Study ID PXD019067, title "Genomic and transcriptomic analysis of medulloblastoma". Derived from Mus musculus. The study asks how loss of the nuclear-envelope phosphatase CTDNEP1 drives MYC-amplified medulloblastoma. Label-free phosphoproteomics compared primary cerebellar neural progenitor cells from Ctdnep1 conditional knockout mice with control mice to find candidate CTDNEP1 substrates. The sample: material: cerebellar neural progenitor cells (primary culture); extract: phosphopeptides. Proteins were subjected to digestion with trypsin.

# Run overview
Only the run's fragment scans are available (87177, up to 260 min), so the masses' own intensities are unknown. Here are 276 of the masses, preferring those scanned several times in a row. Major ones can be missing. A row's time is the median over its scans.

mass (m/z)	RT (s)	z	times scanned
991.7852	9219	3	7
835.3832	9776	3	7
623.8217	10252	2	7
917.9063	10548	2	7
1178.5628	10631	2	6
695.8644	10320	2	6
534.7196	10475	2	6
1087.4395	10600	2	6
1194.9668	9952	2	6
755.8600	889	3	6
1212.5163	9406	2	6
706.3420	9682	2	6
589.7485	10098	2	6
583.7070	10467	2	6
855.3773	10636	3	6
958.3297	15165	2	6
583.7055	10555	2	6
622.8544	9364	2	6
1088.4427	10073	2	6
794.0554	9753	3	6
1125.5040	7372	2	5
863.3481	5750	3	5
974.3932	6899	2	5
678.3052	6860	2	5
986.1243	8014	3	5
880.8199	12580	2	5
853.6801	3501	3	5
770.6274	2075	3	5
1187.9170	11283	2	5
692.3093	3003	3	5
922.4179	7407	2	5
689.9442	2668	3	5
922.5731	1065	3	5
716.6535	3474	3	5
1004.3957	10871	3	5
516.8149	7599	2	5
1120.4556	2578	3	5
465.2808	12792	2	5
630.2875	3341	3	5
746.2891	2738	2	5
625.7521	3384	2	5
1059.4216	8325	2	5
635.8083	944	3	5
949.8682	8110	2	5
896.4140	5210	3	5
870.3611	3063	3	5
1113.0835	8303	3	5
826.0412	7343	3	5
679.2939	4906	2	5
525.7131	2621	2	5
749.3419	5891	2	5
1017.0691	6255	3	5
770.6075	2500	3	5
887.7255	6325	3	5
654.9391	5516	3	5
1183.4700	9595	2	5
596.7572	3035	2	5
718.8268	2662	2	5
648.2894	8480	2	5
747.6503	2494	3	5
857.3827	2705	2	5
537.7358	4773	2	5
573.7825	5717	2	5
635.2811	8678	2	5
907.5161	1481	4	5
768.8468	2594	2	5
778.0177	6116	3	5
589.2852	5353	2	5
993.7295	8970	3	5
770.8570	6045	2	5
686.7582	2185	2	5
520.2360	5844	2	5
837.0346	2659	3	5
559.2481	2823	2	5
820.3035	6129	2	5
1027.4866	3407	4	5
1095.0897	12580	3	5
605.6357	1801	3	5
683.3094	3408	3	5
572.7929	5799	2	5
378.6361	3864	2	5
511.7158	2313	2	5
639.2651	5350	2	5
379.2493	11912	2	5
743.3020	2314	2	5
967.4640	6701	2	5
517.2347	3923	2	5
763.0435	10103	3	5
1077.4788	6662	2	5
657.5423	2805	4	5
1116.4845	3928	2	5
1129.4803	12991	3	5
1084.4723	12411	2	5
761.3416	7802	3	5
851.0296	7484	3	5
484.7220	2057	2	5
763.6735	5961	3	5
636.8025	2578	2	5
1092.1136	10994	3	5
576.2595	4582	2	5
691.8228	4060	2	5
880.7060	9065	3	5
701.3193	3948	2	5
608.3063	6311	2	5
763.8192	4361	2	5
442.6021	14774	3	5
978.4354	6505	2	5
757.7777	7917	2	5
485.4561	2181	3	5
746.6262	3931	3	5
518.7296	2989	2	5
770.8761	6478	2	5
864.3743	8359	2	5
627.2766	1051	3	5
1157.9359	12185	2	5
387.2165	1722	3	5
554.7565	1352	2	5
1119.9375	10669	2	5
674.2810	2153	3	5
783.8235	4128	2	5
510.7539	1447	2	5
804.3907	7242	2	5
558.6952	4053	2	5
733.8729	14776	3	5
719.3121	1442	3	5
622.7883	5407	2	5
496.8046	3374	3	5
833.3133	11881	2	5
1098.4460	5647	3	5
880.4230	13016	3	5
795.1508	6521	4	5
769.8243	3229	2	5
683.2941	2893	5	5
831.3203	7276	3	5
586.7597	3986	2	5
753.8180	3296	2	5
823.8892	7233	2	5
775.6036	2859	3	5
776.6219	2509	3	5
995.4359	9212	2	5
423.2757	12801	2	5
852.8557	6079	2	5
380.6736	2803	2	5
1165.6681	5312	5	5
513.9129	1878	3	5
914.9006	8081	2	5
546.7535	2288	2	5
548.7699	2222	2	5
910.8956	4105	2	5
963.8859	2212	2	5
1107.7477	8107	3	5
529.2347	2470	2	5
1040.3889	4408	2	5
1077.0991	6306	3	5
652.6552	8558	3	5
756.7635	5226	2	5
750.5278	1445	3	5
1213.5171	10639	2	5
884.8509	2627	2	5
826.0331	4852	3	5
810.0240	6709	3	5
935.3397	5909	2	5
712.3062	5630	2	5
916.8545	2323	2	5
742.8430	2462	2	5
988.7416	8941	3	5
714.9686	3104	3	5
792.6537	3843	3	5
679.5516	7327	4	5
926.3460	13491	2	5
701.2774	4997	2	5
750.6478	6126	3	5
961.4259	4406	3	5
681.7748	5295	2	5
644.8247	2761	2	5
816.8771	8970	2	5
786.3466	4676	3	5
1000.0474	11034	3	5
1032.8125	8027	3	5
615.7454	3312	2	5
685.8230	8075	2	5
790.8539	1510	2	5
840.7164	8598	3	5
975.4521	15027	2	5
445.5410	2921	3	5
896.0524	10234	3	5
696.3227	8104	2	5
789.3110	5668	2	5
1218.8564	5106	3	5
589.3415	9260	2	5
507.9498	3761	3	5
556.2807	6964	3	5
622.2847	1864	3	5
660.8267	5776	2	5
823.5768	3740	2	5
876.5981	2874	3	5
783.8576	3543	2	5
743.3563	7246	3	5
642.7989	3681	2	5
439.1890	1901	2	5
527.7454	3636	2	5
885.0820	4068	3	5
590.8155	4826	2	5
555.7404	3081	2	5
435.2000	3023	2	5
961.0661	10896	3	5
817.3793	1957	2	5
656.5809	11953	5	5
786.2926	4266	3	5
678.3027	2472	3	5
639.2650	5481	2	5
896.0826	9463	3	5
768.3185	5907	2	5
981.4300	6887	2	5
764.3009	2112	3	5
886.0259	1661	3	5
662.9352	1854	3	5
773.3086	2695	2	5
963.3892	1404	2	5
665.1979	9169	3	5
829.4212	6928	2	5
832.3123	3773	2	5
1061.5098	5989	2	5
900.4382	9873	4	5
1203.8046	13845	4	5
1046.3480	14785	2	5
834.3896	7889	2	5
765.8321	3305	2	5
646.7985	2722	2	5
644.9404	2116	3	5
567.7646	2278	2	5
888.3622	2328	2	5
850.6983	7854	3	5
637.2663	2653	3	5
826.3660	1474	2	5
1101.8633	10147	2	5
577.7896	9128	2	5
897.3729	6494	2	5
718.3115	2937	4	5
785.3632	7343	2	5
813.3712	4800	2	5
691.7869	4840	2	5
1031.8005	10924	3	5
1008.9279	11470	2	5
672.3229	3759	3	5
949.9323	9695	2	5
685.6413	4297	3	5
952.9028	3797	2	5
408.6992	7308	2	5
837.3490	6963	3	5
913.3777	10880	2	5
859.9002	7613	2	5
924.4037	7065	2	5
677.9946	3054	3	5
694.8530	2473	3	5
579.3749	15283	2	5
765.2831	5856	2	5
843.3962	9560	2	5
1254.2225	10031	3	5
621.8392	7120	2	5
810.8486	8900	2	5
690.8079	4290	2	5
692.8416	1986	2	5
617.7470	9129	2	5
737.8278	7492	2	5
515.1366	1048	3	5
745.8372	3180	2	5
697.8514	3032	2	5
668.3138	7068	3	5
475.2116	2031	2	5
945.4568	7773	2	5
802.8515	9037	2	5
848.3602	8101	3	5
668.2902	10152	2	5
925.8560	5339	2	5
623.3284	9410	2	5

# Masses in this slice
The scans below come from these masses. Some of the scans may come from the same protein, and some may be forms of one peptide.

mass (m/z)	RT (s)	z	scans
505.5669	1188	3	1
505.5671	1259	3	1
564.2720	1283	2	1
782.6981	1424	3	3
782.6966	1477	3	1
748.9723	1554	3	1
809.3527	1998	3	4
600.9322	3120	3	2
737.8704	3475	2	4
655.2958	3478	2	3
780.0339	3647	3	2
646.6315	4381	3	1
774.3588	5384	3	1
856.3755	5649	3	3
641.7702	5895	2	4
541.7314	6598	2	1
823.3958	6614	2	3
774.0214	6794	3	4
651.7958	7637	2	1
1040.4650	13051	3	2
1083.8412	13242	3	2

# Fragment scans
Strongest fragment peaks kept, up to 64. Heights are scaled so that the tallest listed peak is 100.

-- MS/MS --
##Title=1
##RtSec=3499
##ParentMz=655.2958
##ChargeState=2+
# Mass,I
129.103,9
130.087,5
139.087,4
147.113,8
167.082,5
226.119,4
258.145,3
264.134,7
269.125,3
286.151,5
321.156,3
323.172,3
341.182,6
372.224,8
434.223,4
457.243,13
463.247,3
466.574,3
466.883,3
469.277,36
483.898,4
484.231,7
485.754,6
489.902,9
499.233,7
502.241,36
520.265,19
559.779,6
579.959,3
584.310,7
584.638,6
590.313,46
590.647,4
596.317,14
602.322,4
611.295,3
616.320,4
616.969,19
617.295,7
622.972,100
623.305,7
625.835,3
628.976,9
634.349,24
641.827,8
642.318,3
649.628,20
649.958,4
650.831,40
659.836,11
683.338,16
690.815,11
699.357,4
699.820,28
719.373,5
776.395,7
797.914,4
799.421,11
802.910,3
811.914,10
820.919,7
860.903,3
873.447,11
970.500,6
Fragment assignments:
y(1): 147.113
y(6): 719.373
y(7): 776.395
y(8): 873.447
y(9): 970.500
y(9)^2: 485.754
y(1)-H2O: 129.103
y(1)-NH3: 130.087
y(10)-H3PO4^2: 520.265
Peptide matches: {"TAS[Phospho]PPGPPQYSK": 0.90}
Protein: Atrophin-1 (Atn1, O35126)

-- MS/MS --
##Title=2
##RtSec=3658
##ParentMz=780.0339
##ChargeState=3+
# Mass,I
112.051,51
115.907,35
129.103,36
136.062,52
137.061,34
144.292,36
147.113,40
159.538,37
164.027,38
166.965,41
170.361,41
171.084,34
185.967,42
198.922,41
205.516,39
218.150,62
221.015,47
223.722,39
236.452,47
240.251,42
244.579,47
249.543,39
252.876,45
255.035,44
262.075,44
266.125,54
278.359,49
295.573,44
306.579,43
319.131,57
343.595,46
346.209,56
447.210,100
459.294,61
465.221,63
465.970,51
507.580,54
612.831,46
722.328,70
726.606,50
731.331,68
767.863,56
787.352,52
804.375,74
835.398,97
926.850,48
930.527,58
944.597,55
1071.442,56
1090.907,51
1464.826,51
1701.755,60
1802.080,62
Fragment assignments:
y(1): 147.113
y(2): 218.150
y(3): 346.209
y(4): 459.294
y(8): 930.527
y(13)^2: 767.863
b(2): 266.125
b(4): 465.221
b(7): 804.375
y(1)-H2O: 129.103
y(11)-H3PO4^2: 612.831
b(4)-H2O: 447.210
b(7)-NH3: 787.352
Peptide matches: {"QHAQPNQPDS[Phospho]PQETQIIQAK": 0.90}
Protein: G1/S-specific cyclin-E2 (Ccne2, Q9Z238)

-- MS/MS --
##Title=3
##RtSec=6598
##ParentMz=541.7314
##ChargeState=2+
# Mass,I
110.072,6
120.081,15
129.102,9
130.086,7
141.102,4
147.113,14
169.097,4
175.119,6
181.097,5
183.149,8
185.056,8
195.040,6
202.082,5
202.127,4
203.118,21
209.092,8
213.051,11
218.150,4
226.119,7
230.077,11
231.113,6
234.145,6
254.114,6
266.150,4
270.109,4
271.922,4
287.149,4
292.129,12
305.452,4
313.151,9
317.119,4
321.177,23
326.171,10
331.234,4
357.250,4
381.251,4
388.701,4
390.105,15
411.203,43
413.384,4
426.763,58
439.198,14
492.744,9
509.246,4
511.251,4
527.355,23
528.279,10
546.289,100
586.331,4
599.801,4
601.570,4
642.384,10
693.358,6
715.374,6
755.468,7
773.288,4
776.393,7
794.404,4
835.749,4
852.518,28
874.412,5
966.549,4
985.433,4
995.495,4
Fragment assignments:
y(1): 147.113
y(2): 234.145
y(3): 321.177
y(5): 546.289
y(6): 693.358
b(2): 209.092
b(3): 390.105
y(1)-H2O: 129.102
y(1)-NH3: 130.086
y(5)-H2O: 528.279
y(7)-H3PO4: 776.393
y(7)-H3PO4^2: 388.701
b(3)-H3PO4: 292.129
b(4)-H3PO4: 439.198
a(2): 181.097
precursor-H3PO4^2: 492.744
int. PQS: 313.151
immonium F: 120.081
Peptide matches: {"[Gln->pyro-Glu]-QPT[Phospho]FPQSSK": 0.99}
Protein: Adenomatous polyposis coli protein (Apc, Q61315)

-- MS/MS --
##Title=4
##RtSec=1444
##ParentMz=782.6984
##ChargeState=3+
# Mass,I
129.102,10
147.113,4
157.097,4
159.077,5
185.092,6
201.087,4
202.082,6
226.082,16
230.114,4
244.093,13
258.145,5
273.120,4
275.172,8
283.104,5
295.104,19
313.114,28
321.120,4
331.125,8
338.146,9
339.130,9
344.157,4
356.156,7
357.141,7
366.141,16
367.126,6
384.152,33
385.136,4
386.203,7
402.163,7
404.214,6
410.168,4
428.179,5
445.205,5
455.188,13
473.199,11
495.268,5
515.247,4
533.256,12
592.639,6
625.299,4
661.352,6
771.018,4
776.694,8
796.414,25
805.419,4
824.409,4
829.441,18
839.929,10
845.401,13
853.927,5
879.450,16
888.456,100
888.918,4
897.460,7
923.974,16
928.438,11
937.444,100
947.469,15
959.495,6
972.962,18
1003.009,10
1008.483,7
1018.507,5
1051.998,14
Fragment assignments:
y(1): 147.113
y(2): 275.172
y(3): 404.214
y(4): 533.256
y(5): 661.352
y(7): 829.441
y(15)^2: 845.401
y(16)^2: 888.918
y(17)^2: 937.444
y(18)^2: 972.962
y(19)^2: 1008.483
y(20)^2: 1051.998
b(2): 244.093
b(3): 331.125
b(4): 402.163
b(5): 473.199
y(1)-H2O: 129.102
y(2)-NH3: 258.145
y(3)-H2O: 386.203
y(4)-H2O: 515.247
y(15)-H3PO4^2: 796.414
y(16)-H3PO4^2: 839.929
y(17)-H3PO4^2: 888.456
y(17)-H2O^2: 928.438
y(18)-H3PO4^2: 923.974
y(19)-H3PO4^2: 959.495
y(20)-H3PO4^2: 1003.009
b(2)-H2O: 226.082
b(3)-H2O: 313.114
b(4)-H2O: 384.152
b(4)-NH3: 385.136
b(5)-H2O: 455.188
a(5): 445.205
precursor-H2O^3: 776.694
int. PS-CO: 157.097
int. SA: 159.077
int. PS: 185.092
int. NS: 202.082
int. SAA: 230.114
int. NSA: 273.120
int. NSAA: 344.157
int. PSPGR: 495.268
Peptide matches: {"ENSAAPSPGRPQSAS[Phospho]PAKEEQK": 0.80, "ENSAAPSPGRPQS[Phospho]ASPAKEEQK": 0.15}
Too few site-determining ions to place the modification firmly.
Protein: Paralemmin-1 (Palm, Q9Z0P4)

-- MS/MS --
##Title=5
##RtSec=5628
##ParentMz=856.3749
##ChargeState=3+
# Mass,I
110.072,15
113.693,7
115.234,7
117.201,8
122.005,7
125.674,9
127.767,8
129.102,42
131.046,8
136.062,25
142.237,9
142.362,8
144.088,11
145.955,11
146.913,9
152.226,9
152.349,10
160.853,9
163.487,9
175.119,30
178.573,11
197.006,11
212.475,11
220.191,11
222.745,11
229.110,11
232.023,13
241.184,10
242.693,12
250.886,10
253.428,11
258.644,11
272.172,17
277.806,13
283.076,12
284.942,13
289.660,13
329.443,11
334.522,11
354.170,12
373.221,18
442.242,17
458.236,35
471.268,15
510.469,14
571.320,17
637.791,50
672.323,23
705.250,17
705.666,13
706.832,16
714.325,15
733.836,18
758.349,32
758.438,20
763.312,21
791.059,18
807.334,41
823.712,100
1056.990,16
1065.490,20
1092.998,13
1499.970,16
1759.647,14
Fragment assignments:
y(1): 175.119
y(3): 373.221
y(13)^2: 733.836
y(4)-H3PO4: 442.242
b(7)-H2O: 807.334
precursor-H3PO4^3: 823.712
Peptide matches: {"KLEES[Phospho]ASFESLSPSSRPDS[Phospho]PTR": 0.15, "KLEESAS[Phospho]FESLSPSSRPDS[Phospho]PTR": 0.10, "KLEES[Phospho]ASFESLS[Phospho]PSSRPDSPTR": 0.05, "KLEESAS[Phospho]FESLS[Phospho]PSSRPDSPTR": 0.05, "another sequence or form": 0.65}
Too few site-determining ions to place the modification firmly.
Protein: Adenomatous polyposis coli protein (Apc, Q61315), if the peptide is right

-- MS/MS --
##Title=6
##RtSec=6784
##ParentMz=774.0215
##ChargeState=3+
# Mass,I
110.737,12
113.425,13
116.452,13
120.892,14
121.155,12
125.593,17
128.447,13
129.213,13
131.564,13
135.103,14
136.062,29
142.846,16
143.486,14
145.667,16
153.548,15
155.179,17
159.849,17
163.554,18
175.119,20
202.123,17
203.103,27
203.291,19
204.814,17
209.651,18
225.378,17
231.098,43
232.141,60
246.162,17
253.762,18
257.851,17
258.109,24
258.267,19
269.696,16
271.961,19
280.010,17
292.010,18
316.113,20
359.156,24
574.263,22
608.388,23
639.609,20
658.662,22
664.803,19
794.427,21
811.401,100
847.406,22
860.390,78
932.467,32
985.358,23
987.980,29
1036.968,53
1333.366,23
Fragment assignments:
y(1): 175.119
y(2): 232.141
y(15)^2: 860.390
b(2): 231.098
b(3): 359.156
y(15)-H3PO4^2: 811.401
y(17)-H3PO4^2: 932.467
y(18)-NH3^2: 1036.968
a(2): 203.103
Peptide matches: {"TEQELPRPQS[Phospho]PSDLDSLDGR": 0.65, "TEQELPRPQSPSDLDS[Phospho]LDGR": 0.15, "TEQELPRPQSPS[Phospho]DLDSLDGR": 0.10}
Too few site-determining ions to place the modification firmly.
Protein: Atrophin-1 (Atn1, O35126)

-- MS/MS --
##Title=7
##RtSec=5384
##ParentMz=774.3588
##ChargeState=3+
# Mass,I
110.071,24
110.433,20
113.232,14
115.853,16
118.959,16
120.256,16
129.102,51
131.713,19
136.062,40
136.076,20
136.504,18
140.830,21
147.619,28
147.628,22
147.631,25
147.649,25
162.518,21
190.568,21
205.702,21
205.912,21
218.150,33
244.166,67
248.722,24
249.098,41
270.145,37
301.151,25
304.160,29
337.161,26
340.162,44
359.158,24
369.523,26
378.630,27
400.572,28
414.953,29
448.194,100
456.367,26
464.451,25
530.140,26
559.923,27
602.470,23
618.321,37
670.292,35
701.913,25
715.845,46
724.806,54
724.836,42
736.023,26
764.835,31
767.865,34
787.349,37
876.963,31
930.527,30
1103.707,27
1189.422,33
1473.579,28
Compared with scan 2, the neutral mass is about 17.03 Da lighter. Shared peaks include that scan's y(2), y(8) and y(13)^2. Moved by the same mass: that scan's b(2) to 249.098, b(4) to 448.194, b(7) to 787.349.
Fragment assignments:
y(2): 218.150
y(8): 930.527
y(13)^2: 767.865
b(2): 249.098
b(4): 448.194
b(7): 787.349
y(1)-H2O: 129.102
immonium H: 110.071
Peptide matches: {"[Gln->pyro-Glu]-QHAQPNQPDS[Phospho]PQETQIIQAK": 0.90}
Protein: G1/S-specific cyclin-E2 (Ccne2, Q9Z238)

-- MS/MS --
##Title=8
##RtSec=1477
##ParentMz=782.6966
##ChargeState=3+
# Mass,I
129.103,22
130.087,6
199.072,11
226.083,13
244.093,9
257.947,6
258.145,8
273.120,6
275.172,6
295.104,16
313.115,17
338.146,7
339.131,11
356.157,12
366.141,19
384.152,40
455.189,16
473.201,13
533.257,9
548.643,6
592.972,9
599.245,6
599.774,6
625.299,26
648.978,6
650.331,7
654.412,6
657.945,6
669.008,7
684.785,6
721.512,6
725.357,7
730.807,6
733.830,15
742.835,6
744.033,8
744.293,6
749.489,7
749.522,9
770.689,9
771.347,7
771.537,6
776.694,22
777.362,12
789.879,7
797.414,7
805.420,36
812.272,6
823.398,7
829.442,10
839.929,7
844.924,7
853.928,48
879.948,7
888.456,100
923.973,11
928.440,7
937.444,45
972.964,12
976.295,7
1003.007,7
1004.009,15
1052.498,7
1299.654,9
Fragment assignments:
y(2): 275.172
y(4): 533.257
y(7): 829.442
y(12): 1299.654
y(12)^2: 650.331
y(15)^2: 805.420
y(17)^2: 937.444
y(18)^2: 972.964
b(2): 244.093
b(5): 473.201
y(1)-H2O: 129.103
y(1)-NH3: 130.087
y(2)-NH3: 258.145
y(16)-H3PO4^2: 839.929
y(17)-H3PO4^2: 888.456
y(17)-H2O^2: 928.440
y(18)-H3PO4^2: 923.973
y(20)-H3PO4^2: 1003.007
b(2)-H2O: 226.083
b(3)-H2O: 313.115
b(4)-H2O: 384.152
b(5)-H2O: 455.189
precursor-H2O^3: 776.694
int. NSA: 273.120
Peptide matches: {"ENSAAPS[Phospho]PGRPQSASPAKEEQK": 0.90}
Protein: Paralemmin-1 (Palm, Q9Z0P4)

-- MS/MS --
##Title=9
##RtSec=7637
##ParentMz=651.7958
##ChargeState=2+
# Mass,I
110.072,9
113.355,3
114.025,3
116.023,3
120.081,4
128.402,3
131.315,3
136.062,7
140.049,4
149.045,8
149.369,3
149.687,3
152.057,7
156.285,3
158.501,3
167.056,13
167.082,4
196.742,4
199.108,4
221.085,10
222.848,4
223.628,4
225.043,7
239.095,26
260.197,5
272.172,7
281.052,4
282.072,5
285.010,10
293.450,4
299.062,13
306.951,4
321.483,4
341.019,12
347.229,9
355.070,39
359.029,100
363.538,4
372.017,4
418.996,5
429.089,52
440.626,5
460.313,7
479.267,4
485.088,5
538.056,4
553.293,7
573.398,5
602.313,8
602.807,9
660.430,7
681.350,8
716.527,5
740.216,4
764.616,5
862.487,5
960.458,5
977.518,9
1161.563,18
Fragment assignments:
y(2): 260.197
y(3): 347.229
y(4): 460.313
y(5): 573.398
y(6): 660.430
y(8): 862.487
y(9): 977.518
precursor-H3PO4^2: 602.807
Peptide matches: {"AS[Phospho]SDSDSILSLK": 0.45, "ASS[Phospho]DSDSILSLK": 0.45}
Too few site-determining ions to place the modification firmly.
Protein: Adenomatous polyposis coli protein (Apc, Q61315)

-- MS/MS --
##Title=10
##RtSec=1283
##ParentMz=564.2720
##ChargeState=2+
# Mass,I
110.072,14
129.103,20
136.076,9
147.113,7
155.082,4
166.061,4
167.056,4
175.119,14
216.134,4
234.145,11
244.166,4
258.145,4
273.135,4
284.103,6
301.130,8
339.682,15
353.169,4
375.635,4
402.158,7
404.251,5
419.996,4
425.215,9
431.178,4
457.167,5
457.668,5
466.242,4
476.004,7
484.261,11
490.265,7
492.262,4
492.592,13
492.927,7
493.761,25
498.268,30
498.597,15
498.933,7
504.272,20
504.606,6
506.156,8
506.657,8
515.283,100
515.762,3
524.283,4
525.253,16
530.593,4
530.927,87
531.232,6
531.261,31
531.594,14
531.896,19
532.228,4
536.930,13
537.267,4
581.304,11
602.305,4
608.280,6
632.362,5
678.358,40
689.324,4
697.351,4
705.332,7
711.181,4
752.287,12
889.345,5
Fragment assignments:
y(1): 147.113
y(2): 234.145
y(4): 404.251
y(6): 632.362
y(1)-H2O: 129.103
y(2)-H2O: 216.134
b(7)-H3PO4: 697.351
precursor-H3PO4^2: 515.283
Peptide matches: {"AS[Phospho]EKDIAVSK": 0.99}
Protein: Nuclear pore complex protein Nup153 (Nup153, E9Q3G8)

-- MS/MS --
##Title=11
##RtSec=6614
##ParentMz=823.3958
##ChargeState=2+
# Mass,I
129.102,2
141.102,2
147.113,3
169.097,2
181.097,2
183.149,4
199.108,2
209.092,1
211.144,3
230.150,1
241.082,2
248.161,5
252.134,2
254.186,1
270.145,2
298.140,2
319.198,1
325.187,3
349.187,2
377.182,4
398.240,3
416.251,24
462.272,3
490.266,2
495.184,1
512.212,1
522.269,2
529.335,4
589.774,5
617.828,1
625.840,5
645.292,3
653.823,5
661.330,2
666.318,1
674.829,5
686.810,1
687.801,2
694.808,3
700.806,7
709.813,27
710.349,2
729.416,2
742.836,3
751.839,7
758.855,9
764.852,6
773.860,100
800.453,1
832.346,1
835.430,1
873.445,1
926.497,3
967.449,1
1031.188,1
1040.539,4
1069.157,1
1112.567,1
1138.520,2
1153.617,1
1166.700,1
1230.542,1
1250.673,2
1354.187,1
Fragment assignments:
y(1): 147.113
y(2): 248.161
y(3): 319.198
y(4): 416.251
y(5): 529.335
y(7): 729.416
y(8): 800.453
y(9): 967.449
y(11): 1138.520
y(13)^2: 674.829
y(14)^2: 710.349
b(3): 298.140
b(12): 1230.542
y(1)-H2O: 129.102
y(2)-H2O: 230.150
y(4)-H2O: 398.240
y(10)-H3PO4: 926.497
y(11)-H3PO4: 1040.539
y(12)-H3PO4: 1153.617
y(13)-H3PO4: 1250.673
y(13)-H3PO4^2: 625.840
y(13)-NH3^2: 666.318
b(2)-H2O: 209.092
b(4)-H2O: 377.182
b(5)-H2O: 490.266
b(7)-H2O: 661.330
a(2): 199.108
a(3): 270.145
int. PLN: 325.187
Peptide matches: {"EPAPLNGS[Phospho]AAELPATK": 0.99}
Protein: Paralemmin-1 (Palm, Q9Z0P4)

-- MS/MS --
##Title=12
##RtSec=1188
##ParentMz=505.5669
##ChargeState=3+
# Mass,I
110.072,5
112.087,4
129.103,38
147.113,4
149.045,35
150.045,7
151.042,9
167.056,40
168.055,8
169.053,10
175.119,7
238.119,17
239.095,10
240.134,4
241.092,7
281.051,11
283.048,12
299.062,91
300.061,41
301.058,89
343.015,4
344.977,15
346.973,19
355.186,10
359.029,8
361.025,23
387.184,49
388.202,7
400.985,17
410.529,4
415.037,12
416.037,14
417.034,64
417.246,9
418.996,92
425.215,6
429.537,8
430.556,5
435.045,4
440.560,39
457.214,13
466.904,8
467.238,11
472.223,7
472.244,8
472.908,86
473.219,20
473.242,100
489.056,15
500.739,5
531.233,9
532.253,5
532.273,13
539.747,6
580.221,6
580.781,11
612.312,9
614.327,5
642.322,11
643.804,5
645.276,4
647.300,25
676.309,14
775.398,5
Fragment assignments:
y(1): 175.119
y(3): 417.246
y(4): 532.273
y(5): 647.300
y(6): 775.398
y(6)^2: 388.202
b(6)-H3PO4: 642.322
b(9)-H3PO4^2: 500.739
precursor-H3PO4^3: 472.908
immonium R-NH3: 112.087
precursor-H3PO4^3 iso1: 473.242
Peptide matches: {"RLS[Phospho]SSEKDDLER": 0.55, "RLSS[Phospho]SEKDDLER": 0.20, "RLSSS[Phospho]EKDDLER": 0.15}
Too few site-determining ions to place the modification firmly.
Protein: ZZ-type zinc finger-containing protein 3 (Zzz3, Q6KAQ7)

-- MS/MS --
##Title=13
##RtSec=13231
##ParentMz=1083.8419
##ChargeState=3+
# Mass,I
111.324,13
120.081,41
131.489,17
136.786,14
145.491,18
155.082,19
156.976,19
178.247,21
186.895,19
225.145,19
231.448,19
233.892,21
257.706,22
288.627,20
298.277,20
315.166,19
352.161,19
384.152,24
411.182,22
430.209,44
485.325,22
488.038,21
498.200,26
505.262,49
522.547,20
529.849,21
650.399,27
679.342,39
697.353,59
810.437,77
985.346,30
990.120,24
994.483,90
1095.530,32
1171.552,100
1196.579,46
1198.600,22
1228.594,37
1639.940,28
Fragment assignments:
y(5): 505.262
y(10): 994.483
y(11): 1095.530
y(12): 1196.579
y(23)^2: 1171.552
b(4): 315.166
b(8)-H3PO4: 697.353
b(9)-H3PO4: 810.437
int. PG: 155.082
int. PGFQ: 430.209
immonium F: 120.081
Peptide matches: {"LGGSAES[Phospho]LIPGFQPTQGDAFTTPSFSAGTAEK": 0.55, "another sequence or form": 0.45}
Protein: AP2-associated protein kinase 1 (Aak1, Q3UHJ0), if the peptide is right

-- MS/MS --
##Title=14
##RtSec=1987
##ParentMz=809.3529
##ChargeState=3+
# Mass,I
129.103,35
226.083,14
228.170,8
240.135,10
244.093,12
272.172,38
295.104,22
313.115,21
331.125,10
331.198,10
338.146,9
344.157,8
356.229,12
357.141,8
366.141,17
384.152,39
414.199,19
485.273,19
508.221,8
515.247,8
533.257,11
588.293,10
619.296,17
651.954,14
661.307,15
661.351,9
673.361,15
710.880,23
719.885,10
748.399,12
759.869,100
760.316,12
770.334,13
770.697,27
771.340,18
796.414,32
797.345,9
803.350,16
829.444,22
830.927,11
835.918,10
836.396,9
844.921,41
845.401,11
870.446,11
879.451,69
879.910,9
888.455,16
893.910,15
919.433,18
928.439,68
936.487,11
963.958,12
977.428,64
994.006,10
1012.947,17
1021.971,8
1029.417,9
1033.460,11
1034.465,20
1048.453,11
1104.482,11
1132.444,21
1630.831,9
Relative to scan 8, this peptide measures about 79.97 Da heavier. The peaks in common include that scan's b(2), y(4) and y(7). Shifted by that mass, divided by the ion's charge: that scan's y(15)^2 to 845.401, y(17)^2 to 977.428, y(18)^2 to 1012.947.
Fragment assignments:
y(4): 533.257
y(5): 661.351
y(7): 829.444
y(15)^2: 845.401
y(17)^2: 977.428
y(18)^2: 1012.947
b(2): 244.093
b(3): 331.125
y(1)-H2O: 129.103
y(4)-H2O: 515.247
y(15)-H3PO4^2: 796.414
y(15)-H2O^2: 836.396
y(16)-H3PO4^2: 879.910
y(17)-H3PO4^2: 928.439
y(18)-H3PO4^2: 963.958
b(2)-H2O: 226.083
b(3)-H2O: 313.115
b(4)-H2O: 384.152
b(10)-H2O: 1029.417
precursor-H2O^3: 803.350
int. AAP: 240.135
int. NSAA: 344.157
Peptide matches: {"ENSAAPS[Phospho]PGRPQSAS[Phospho]PAKEEQK": 0.70, "ENSAAPS[Phospho]PGRPQS[Phospho]ASPAKEEQK": 0.15}
Too few site-determining ions to place the modification firmly.
Protein: Paralemmin-1 (Palm, Q9Z0P4)

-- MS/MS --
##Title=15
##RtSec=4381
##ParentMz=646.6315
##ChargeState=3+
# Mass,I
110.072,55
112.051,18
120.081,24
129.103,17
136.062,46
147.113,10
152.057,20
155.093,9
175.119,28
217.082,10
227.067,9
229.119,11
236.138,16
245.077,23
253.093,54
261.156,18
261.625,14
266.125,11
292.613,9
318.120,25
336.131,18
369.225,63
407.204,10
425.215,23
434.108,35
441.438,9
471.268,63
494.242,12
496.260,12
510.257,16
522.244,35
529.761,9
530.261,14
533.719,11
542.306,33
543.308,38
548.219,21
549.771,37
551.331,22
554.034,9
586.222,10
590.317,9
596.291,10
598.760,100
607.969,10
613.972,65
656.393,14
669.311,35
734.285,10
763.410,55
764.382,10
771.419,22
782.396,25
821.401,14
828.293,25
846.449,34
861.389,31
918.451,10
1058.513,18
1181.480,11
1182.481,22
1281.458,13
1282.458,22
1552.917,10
Fragment assignments:
y(1): 147.113
y(2): 261.156
y(5): 590.317
y(7): 764.382
y(8): 821.401
y(9): 918.451
b(2): 266.125
b(4): 522.244
b(4)^2: 261.625
b(5): 669.311
b(6): 782.396
y(1)-H2O: 129.103
y(10)-H3PO4^2: 494.242
y(11)-H3PO4: 1058.513
y(11)-H3PO4^2: 529.761
b(9)-H3PO4^2: 510.257
precursor-H3PO4^3: 613.972
immonium H: 110.072
immonium F: 120.081
Peptide matches: {"HQQQFLAS[Phospho]PGSSTIDNK": 0.99}
Protein: Exportin-4 (Xpo4, Q9ESJ0)

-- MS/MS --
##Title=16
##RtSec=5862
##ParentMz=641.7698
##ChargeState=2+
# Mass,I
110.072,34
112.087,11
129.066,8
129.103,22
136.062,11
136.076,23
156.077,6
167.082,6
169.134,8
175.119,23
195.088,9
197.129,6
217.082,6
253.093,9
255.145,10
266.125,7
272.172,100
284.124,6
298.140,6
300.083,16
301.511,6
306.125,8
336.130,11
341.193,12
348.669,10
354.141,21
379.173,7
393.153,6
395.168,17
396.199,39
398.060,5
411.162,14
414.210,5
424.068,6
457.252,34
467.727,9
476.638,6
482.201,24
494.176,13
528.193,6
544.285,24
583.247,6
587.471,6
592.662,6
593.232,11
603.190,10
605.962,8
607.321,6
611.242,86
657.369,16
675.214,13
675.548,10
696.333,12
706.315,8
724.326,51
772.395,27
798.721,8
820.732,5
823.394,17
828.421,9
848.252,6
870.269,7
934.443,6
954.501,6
Fragment assignments:
y(1): 175.119
y(4): 457.252
y(5): 544.285
y(6): 657.369
y(7): 772.395
b(3): 398.060
y(9)-H3PO4: 954.501
b(3)-H3PO4: 300.083
b(5)-H3PO4: 528.193
immonium R-NH3: 112.087
Peptide matches: {"DDS[Phospho]LDLSPQGR": 0.99}
Protein: E3 ubiquitin-protein ligase TRIP12 (Trip12, G5E870)

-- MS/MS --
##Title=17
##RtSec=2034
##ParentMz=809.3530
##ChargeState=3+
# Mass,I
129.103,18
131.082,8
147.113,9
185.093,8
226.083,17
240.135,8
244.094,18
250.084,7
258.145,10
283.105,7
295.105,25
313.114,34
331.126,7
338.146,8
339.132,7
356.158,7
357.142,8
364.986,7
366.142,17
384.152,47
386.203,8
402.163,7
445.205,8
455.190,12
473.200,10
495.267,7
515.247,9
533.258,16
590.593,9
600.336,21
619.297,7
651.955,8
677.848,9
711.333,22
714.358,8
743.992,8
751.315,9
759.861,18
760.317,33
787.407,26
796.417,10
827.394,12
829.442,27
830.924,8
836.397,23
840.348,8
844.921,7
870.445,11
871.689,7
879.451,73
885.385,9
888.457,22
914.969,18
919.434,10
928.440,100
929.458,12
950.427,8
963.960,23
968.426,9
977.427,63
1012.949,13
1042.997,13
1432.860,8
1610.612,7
Relative to scan 8, this peptide measures about 79.97 Da heavier. Recurring here: scan 8's b(2), b(5), y(4) and y(7). Shifted by that mass, divided by the ion's charge: scan 8's y(17)^2 to 977.427, y(18)^2 to 1012.949.
Fragment assignments:
y(1): 147.113
y(4): 533.258
y(7): 829.442
y(15)^2: 885.385
y(17)^2: 977.427
y(18)^2: 1012.949
b(2): 244.094
b(3): 331.126
b(4): 402.163
b(5): 473.200
y(1)-H2O: 129.103
y(2)-NH3: 258.145
y(3)-H2O: 386.203
y(4)-H2O: 515.247
y(15)-H3PO4^2: 836.397
y(17)-H3PO4^2: 928.440
y(17)-H2O^2: 968.426
y(18)-H3PO4^2: 963.960
y(20)-H3PO4^2: 1042.997
b(2)-H2O: 226.083
b(3)-H2O: 313.114
b(4)-H2O: 384.152
b(5)-H2O: 455.190
b(10)-NH3: 950.427
a(5): 445.205
int. PS: 185.093
int. AAP: 240.135
int. PSPGR: 495.267
Peptide matches: {"ENSAAPSPGRPQS[Phospho]AS[Phospho]PAKEEQK": 0.85, "another sequence or form": 0.15}
Protein: Paralemmin-1 (Palm, Q9Z0P4)

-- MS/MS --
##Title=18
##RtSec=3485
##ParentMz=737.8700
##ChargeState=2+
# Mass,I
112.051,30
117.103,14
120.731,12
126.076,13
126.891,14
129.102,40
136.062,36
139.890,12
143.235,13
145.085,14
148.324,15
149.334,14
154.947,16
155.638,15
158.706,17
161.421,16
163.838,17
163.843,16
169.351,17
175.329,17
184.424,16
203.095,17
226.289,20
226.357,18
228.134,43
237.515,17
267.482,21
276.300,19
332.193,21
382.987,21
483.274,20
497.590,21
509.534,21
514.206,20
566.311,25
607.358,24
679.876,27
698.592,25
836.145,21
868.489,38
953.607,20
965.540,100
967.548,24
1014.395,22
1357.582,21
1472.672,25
Fragment assignments:
y(3): 332.193
y(8): 868.489
y(9): 965.540
y(9)^2: 483.274
b(2): 228.134
y(1)-H2O: 129.102
Peptide matches: {"VQTT[Phospho]PPPTIQGQK": 0.60, "VQT[Phospho]TPPPTIQGQK": 0.30}
Too few site-determining ions to place the modification firmly.
Protein: AP2-associated protein kinase 1 (Aak1, Q3UHJ0)

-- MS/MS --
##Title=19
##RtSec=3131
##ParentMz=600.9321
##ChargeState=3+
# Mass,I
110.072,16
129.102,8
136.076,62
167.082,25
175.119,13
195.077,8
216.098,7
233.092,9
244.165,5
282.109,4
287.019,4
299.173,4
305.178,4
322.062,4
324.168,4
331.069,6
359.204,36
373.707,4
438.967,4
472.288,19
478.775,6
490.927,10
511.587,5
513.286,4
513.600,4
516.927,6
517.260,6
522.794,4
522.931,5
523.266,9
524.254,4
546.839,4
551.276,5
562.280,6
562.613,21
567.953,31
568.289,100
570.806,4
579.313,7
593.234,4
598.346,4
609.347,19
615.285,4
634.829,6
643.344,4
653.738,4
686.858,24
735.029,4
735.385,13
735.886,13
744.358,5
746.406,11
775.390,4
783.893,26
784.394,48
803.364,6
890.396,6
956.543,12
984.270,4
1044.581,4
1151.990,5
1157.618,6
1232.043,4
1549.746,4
Fragment assignments:
y(1): 175.119
y(5): 615.285
y(7): 803.364
y(8): 890.396
b(2): 216.098
b(5): 517.260
y(14)-H3PO4^2: 744.358
immonium H: 110.072
Peptide matches: {"SQSLTNS[Phospho]LSTSDTSHR": 0.50, "SQS[Phospho]LTNSLSTSDTSHR": 0.30, "SQSLT[Phospho]NSLSTSDTSHR": 0.10, "another sequence or form": 0.10}
Too few site-determining ions to place the modification firmly.
Protein: Synapsin-3 (Syn3, Q8JZP2)

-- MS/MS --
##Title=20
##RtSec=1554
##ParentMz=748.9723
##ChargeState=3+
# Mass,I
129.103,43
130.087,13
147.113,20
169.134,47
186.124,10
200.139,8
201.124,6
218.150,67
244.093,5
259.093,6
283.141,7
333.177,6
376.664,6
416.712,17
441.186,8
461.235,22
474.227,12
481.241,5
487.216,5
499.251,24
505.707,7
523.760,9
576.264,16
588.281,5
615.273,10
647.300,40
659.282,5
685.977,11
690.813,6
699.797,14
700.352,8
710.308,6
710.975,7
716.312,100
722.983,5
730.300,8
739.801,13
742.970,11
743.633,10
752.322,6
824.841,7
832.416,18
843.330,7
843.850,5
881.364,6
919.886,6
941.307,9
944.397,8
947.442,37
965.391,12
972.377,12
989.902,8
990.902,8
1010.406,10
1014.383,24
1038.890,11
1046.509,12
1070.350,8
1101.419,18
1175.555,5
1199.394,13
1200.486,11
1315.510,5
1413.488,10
Fragment assignments:
y(8): 947.442
y(8)^2: 474.227
y(10): 1175.555
y(10)^2: 588.281
y(13)^2: 824.841
precursor-H3PO4^3: 716.312
precursor-H2O^3: 742.970
Peptide matches: {"S[Phospho]RC[Carbamidomethyl]LTY[Phospho]EVEVNNTQTDR": 0.55, "S[Phospho]RC[Carbamidomethyl]LT[Phospho]YEVEVNNTQTDR": 0.30, "SRC[Carbamidomethyl]LT[Phospho]Y[Phospho]EVEVNNTQTDR": 0.05}
Too few site-determining ions to place the modification firmly.
Protein: Interleukin-13 receptor subunit alpha-1 (Il13ra1, O09030)

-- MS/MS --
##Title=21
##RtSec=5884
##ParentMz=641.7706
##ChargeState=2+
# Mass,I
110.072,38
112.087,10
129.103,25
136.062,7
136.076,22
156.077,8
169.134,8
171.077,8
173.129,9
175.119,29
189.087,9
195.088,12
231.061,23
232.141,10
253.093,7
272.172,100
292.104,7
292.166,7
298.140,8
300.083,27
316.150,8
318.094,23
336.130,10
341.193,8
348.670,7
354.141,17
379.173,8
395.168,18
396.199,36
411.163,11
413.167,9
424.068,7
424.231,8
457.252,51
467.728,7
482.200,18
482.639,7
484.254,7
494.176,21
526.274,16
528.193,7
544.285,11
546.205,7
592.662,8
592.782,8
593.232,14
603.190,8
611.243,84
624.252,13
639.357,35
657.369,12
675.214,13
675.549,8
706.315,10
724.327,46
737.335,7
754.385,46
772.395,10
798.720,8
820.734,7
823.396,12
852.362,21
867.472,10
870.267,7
Fragment assignments:
y(1): 175.119
y(2): 232.141
y(4): 457.252
y(5): 624.252
y(6): 737.335
y(7): 852.362
b(2): 231.061
b(3): 318.094
b(5): 546.205
y(5)-H3PO4: 526.274
y(6)-H3PO4: 639.357
y(7)-H3PO4: 754.385
y(8)-H3PO4: 867.472
b(3)-H2O: 300.083
b(4)-H2O: 413.167
b(5)-H2O: 528.193
precursor-H3PO4^2: 592.782
int. DSL-H2O: 298.140
int. DSL: 316.150
immonium R-NH3: 112.087
Peptide matches: {"DDSLDLS[Phospho]PQGR": 0.99}
Protein: E3 ubiquitin-protein ligase TRIP12 (Trip12, G5E870)

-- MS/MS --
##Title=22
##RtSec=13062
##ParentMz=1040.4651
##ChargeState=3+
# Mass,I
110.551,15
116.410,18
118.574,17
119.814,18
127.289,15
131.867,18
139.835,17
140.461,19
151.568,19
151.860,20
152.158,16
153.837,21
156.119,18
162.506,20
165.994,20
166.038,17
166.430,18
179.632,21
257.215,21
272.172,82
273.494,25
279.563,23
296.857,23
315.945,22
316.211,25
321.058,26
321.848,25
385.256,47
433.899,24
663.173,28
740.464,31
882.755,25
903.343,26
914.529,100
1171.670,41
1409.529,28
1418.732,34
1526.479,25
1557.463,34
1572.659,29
Fragment assignments:
y(2): 272.172
y(3): 385.256
y(6): 740.464
y(8): 914.529
y(11): 1171.670
y(13): 1418.732
Peptide matches: {"DSS[Phospho]QESQSGTVSDAELSC[Carbamidomethyl]SGISSLEILPR": 0.20, "DS[Phospho]SQESQSGTVSDAELSC[Carbamidomethyl]SGISSLEILPR": 0.15, "DSSQES[Phospho]QSGTVSDAELSC[Carbamidomethyl]SGISSLEILPR": 0.15, "DSSQESQS[Phospho]GTVSDAELSC[Carbamidomethyl]SGISSLEILPR": 0.05, "another sequence or form": 0.45}
Too few site-determining ions to place the modification firmly.
Protein: Deoxynucleotidyltransferase terminal-interacting protein 2 (Dnttip2, Q8R2M2), if the peptide is right

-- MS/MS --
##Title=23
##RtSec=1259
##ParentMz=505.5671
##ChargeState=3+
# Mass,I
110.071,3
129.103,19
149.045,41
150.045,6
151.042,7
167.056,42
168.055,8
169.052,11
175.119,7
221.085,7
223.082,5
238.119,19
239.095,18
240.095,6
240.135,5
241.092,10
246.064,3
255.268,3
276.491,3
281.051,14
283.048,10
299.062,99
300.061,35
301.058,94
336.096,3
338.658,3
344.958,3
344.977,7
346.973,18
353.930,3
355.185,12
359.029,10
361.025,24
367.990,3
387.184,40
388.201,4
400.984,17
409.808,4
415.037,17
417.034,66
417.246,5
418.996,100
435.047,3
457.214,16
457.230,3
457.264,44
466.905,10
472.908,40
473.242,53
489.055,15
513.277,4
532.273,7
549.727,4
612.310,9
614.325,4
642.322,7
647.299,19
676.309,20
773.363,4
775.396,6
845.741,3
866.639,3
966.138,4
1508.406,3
Fragment assignments:
y(1): 175.119
y(3): 417.246
y(4): 532.273
y(5): 647.299
y(6): 775.396
y(6)^2: 388.201
b(9)^2: 549.727
b(5)-H3PO4: 513.277
b(6)-H3PO4: 642.322
precursor-H3PO4^3: 472.908
precursor-H3PO4^3 iso1: 473.242
Peptide matches: {"RLS[Phospho]SSEKDDLER": 0.40, "RLSS[Phospho]SEKDDLER": 0.30, "RLSSS[Phospho]EKDDLER": 0.20}
Too few site-determining ions to place the modification firmly.
Protein: ZZ-type zinc finger-containing protein 3 (Zzz3, Q6KAQ7)

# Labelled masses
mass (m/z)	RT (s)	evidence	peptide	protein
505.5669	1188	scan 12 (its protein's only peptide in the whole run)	RLS[Phospho]SSEKDDLER (site uncertain)	Zzz3 (rests on one peptide)
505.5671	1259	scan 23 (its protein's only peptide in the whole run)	RLS[Phospho]SSEKDDLER (site uncertain)	Zzz3 (rests on one peptide)
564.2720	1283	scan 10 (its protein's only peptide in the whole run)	AS[Phospho]EKDIAVSK	Nup153 (rests on one peptide)
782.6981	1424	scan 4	ENSAAPSPGRPQSAS[Phospho]PAKEEQK (site uncertain)	Palm
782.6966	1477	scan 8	ENSAAPS[Phospho]PGRPQSASPAKEEQK	Palm
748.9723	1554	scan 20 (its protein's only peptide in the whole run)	S[Phospho]RC[Carbamidomethyl]LTY[Phospho]EVEVNNTQTDR (site uncertain)	Il13ra1 (rests on one peptide)
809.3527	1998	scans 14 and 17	ENSAAPSPGRPQS[Phospho]AS[Phospho]PAKEEQK	Palm
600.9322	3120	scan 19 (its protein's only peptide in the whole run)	SQSLTNS[Phospho]LSTSDTSHR (site uncertain)	Syn3 (rests on one peptide)
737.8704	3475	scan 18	VQTT[Phospho]PPPTIQGQK (site uncertain)	Aak1
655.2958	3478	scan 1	TAS[Phospho]PPGPPQYSK	Atn1
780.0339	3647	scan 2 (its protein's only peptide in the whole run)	QHAQPNQPDS[Phospho]PQETQIIQAK	Ccne2 (rests on one peptide)
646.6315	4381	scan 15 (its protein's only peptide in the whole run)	HQQQFLAS[Phospho]PGSSTIDNK	Xpo4 (rests on one peptide)
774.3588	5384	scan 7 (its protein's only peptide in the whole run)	[Gln->pyro-Glu]-QHAQPNQPDS[Phospho]PQETQIIQAK	Ccne2 (rests on one peptide)
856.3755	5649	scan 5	KLEES[Phospho]ASFESLSPSSRPDS[Phospho]PTR (only a guess)	Apc, if the peptide is right
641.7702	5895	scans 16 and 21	DDSLDLS[Phospho]PQGR	Trip12
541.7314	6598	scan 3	[Gln->pyro-Glu]-QPT[Phospho]FPQSSK	Apc
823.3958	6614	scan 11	EPAPLNGS[Phospho]AAELPATK	Palm
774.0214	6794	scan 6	TEQELPRPQS[Phospho]PSDLDSLDGR (site uncertain)	Atn1
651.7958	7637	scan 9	AS[Phospho]SDSDSILSLK (site uncertain)	Apc
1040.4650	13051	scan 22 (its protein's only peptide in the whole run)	DSS[Phospho]QESQSGTVSDAELSC[Carbamidomethyl]SGISSLEILPR (only a guess)	Dnttip2, if the peptide is right (rests on one peptide)
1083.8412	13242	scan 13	LGGSAES[Phospho]LIPGFQPTQGDAFTTPSFSAGTAEK (uncertain)	Aak1, if the peptide is right

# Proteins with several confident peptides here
- Scans 1 and 6: 2 peptides of Atrophin-1 (Atn1, O35126). These scans cover residues 92-111 and 615-626 of its 1175 residues.
- Scans 3 and 9: 2 peptides of Adenomatous polyposis coli protein (Apc, Q61315). These scans cover residues 1928-1936 and 2128-2139 of its 2845 residues. Scan 5 may belong here too.
- Scans 4, 8, 11, 14 and 17: 2 peptides of Paralemmin-1 (Palm, Q9Z0P4). These scans cover residues 110-131 and 338-353 of its 383 residues.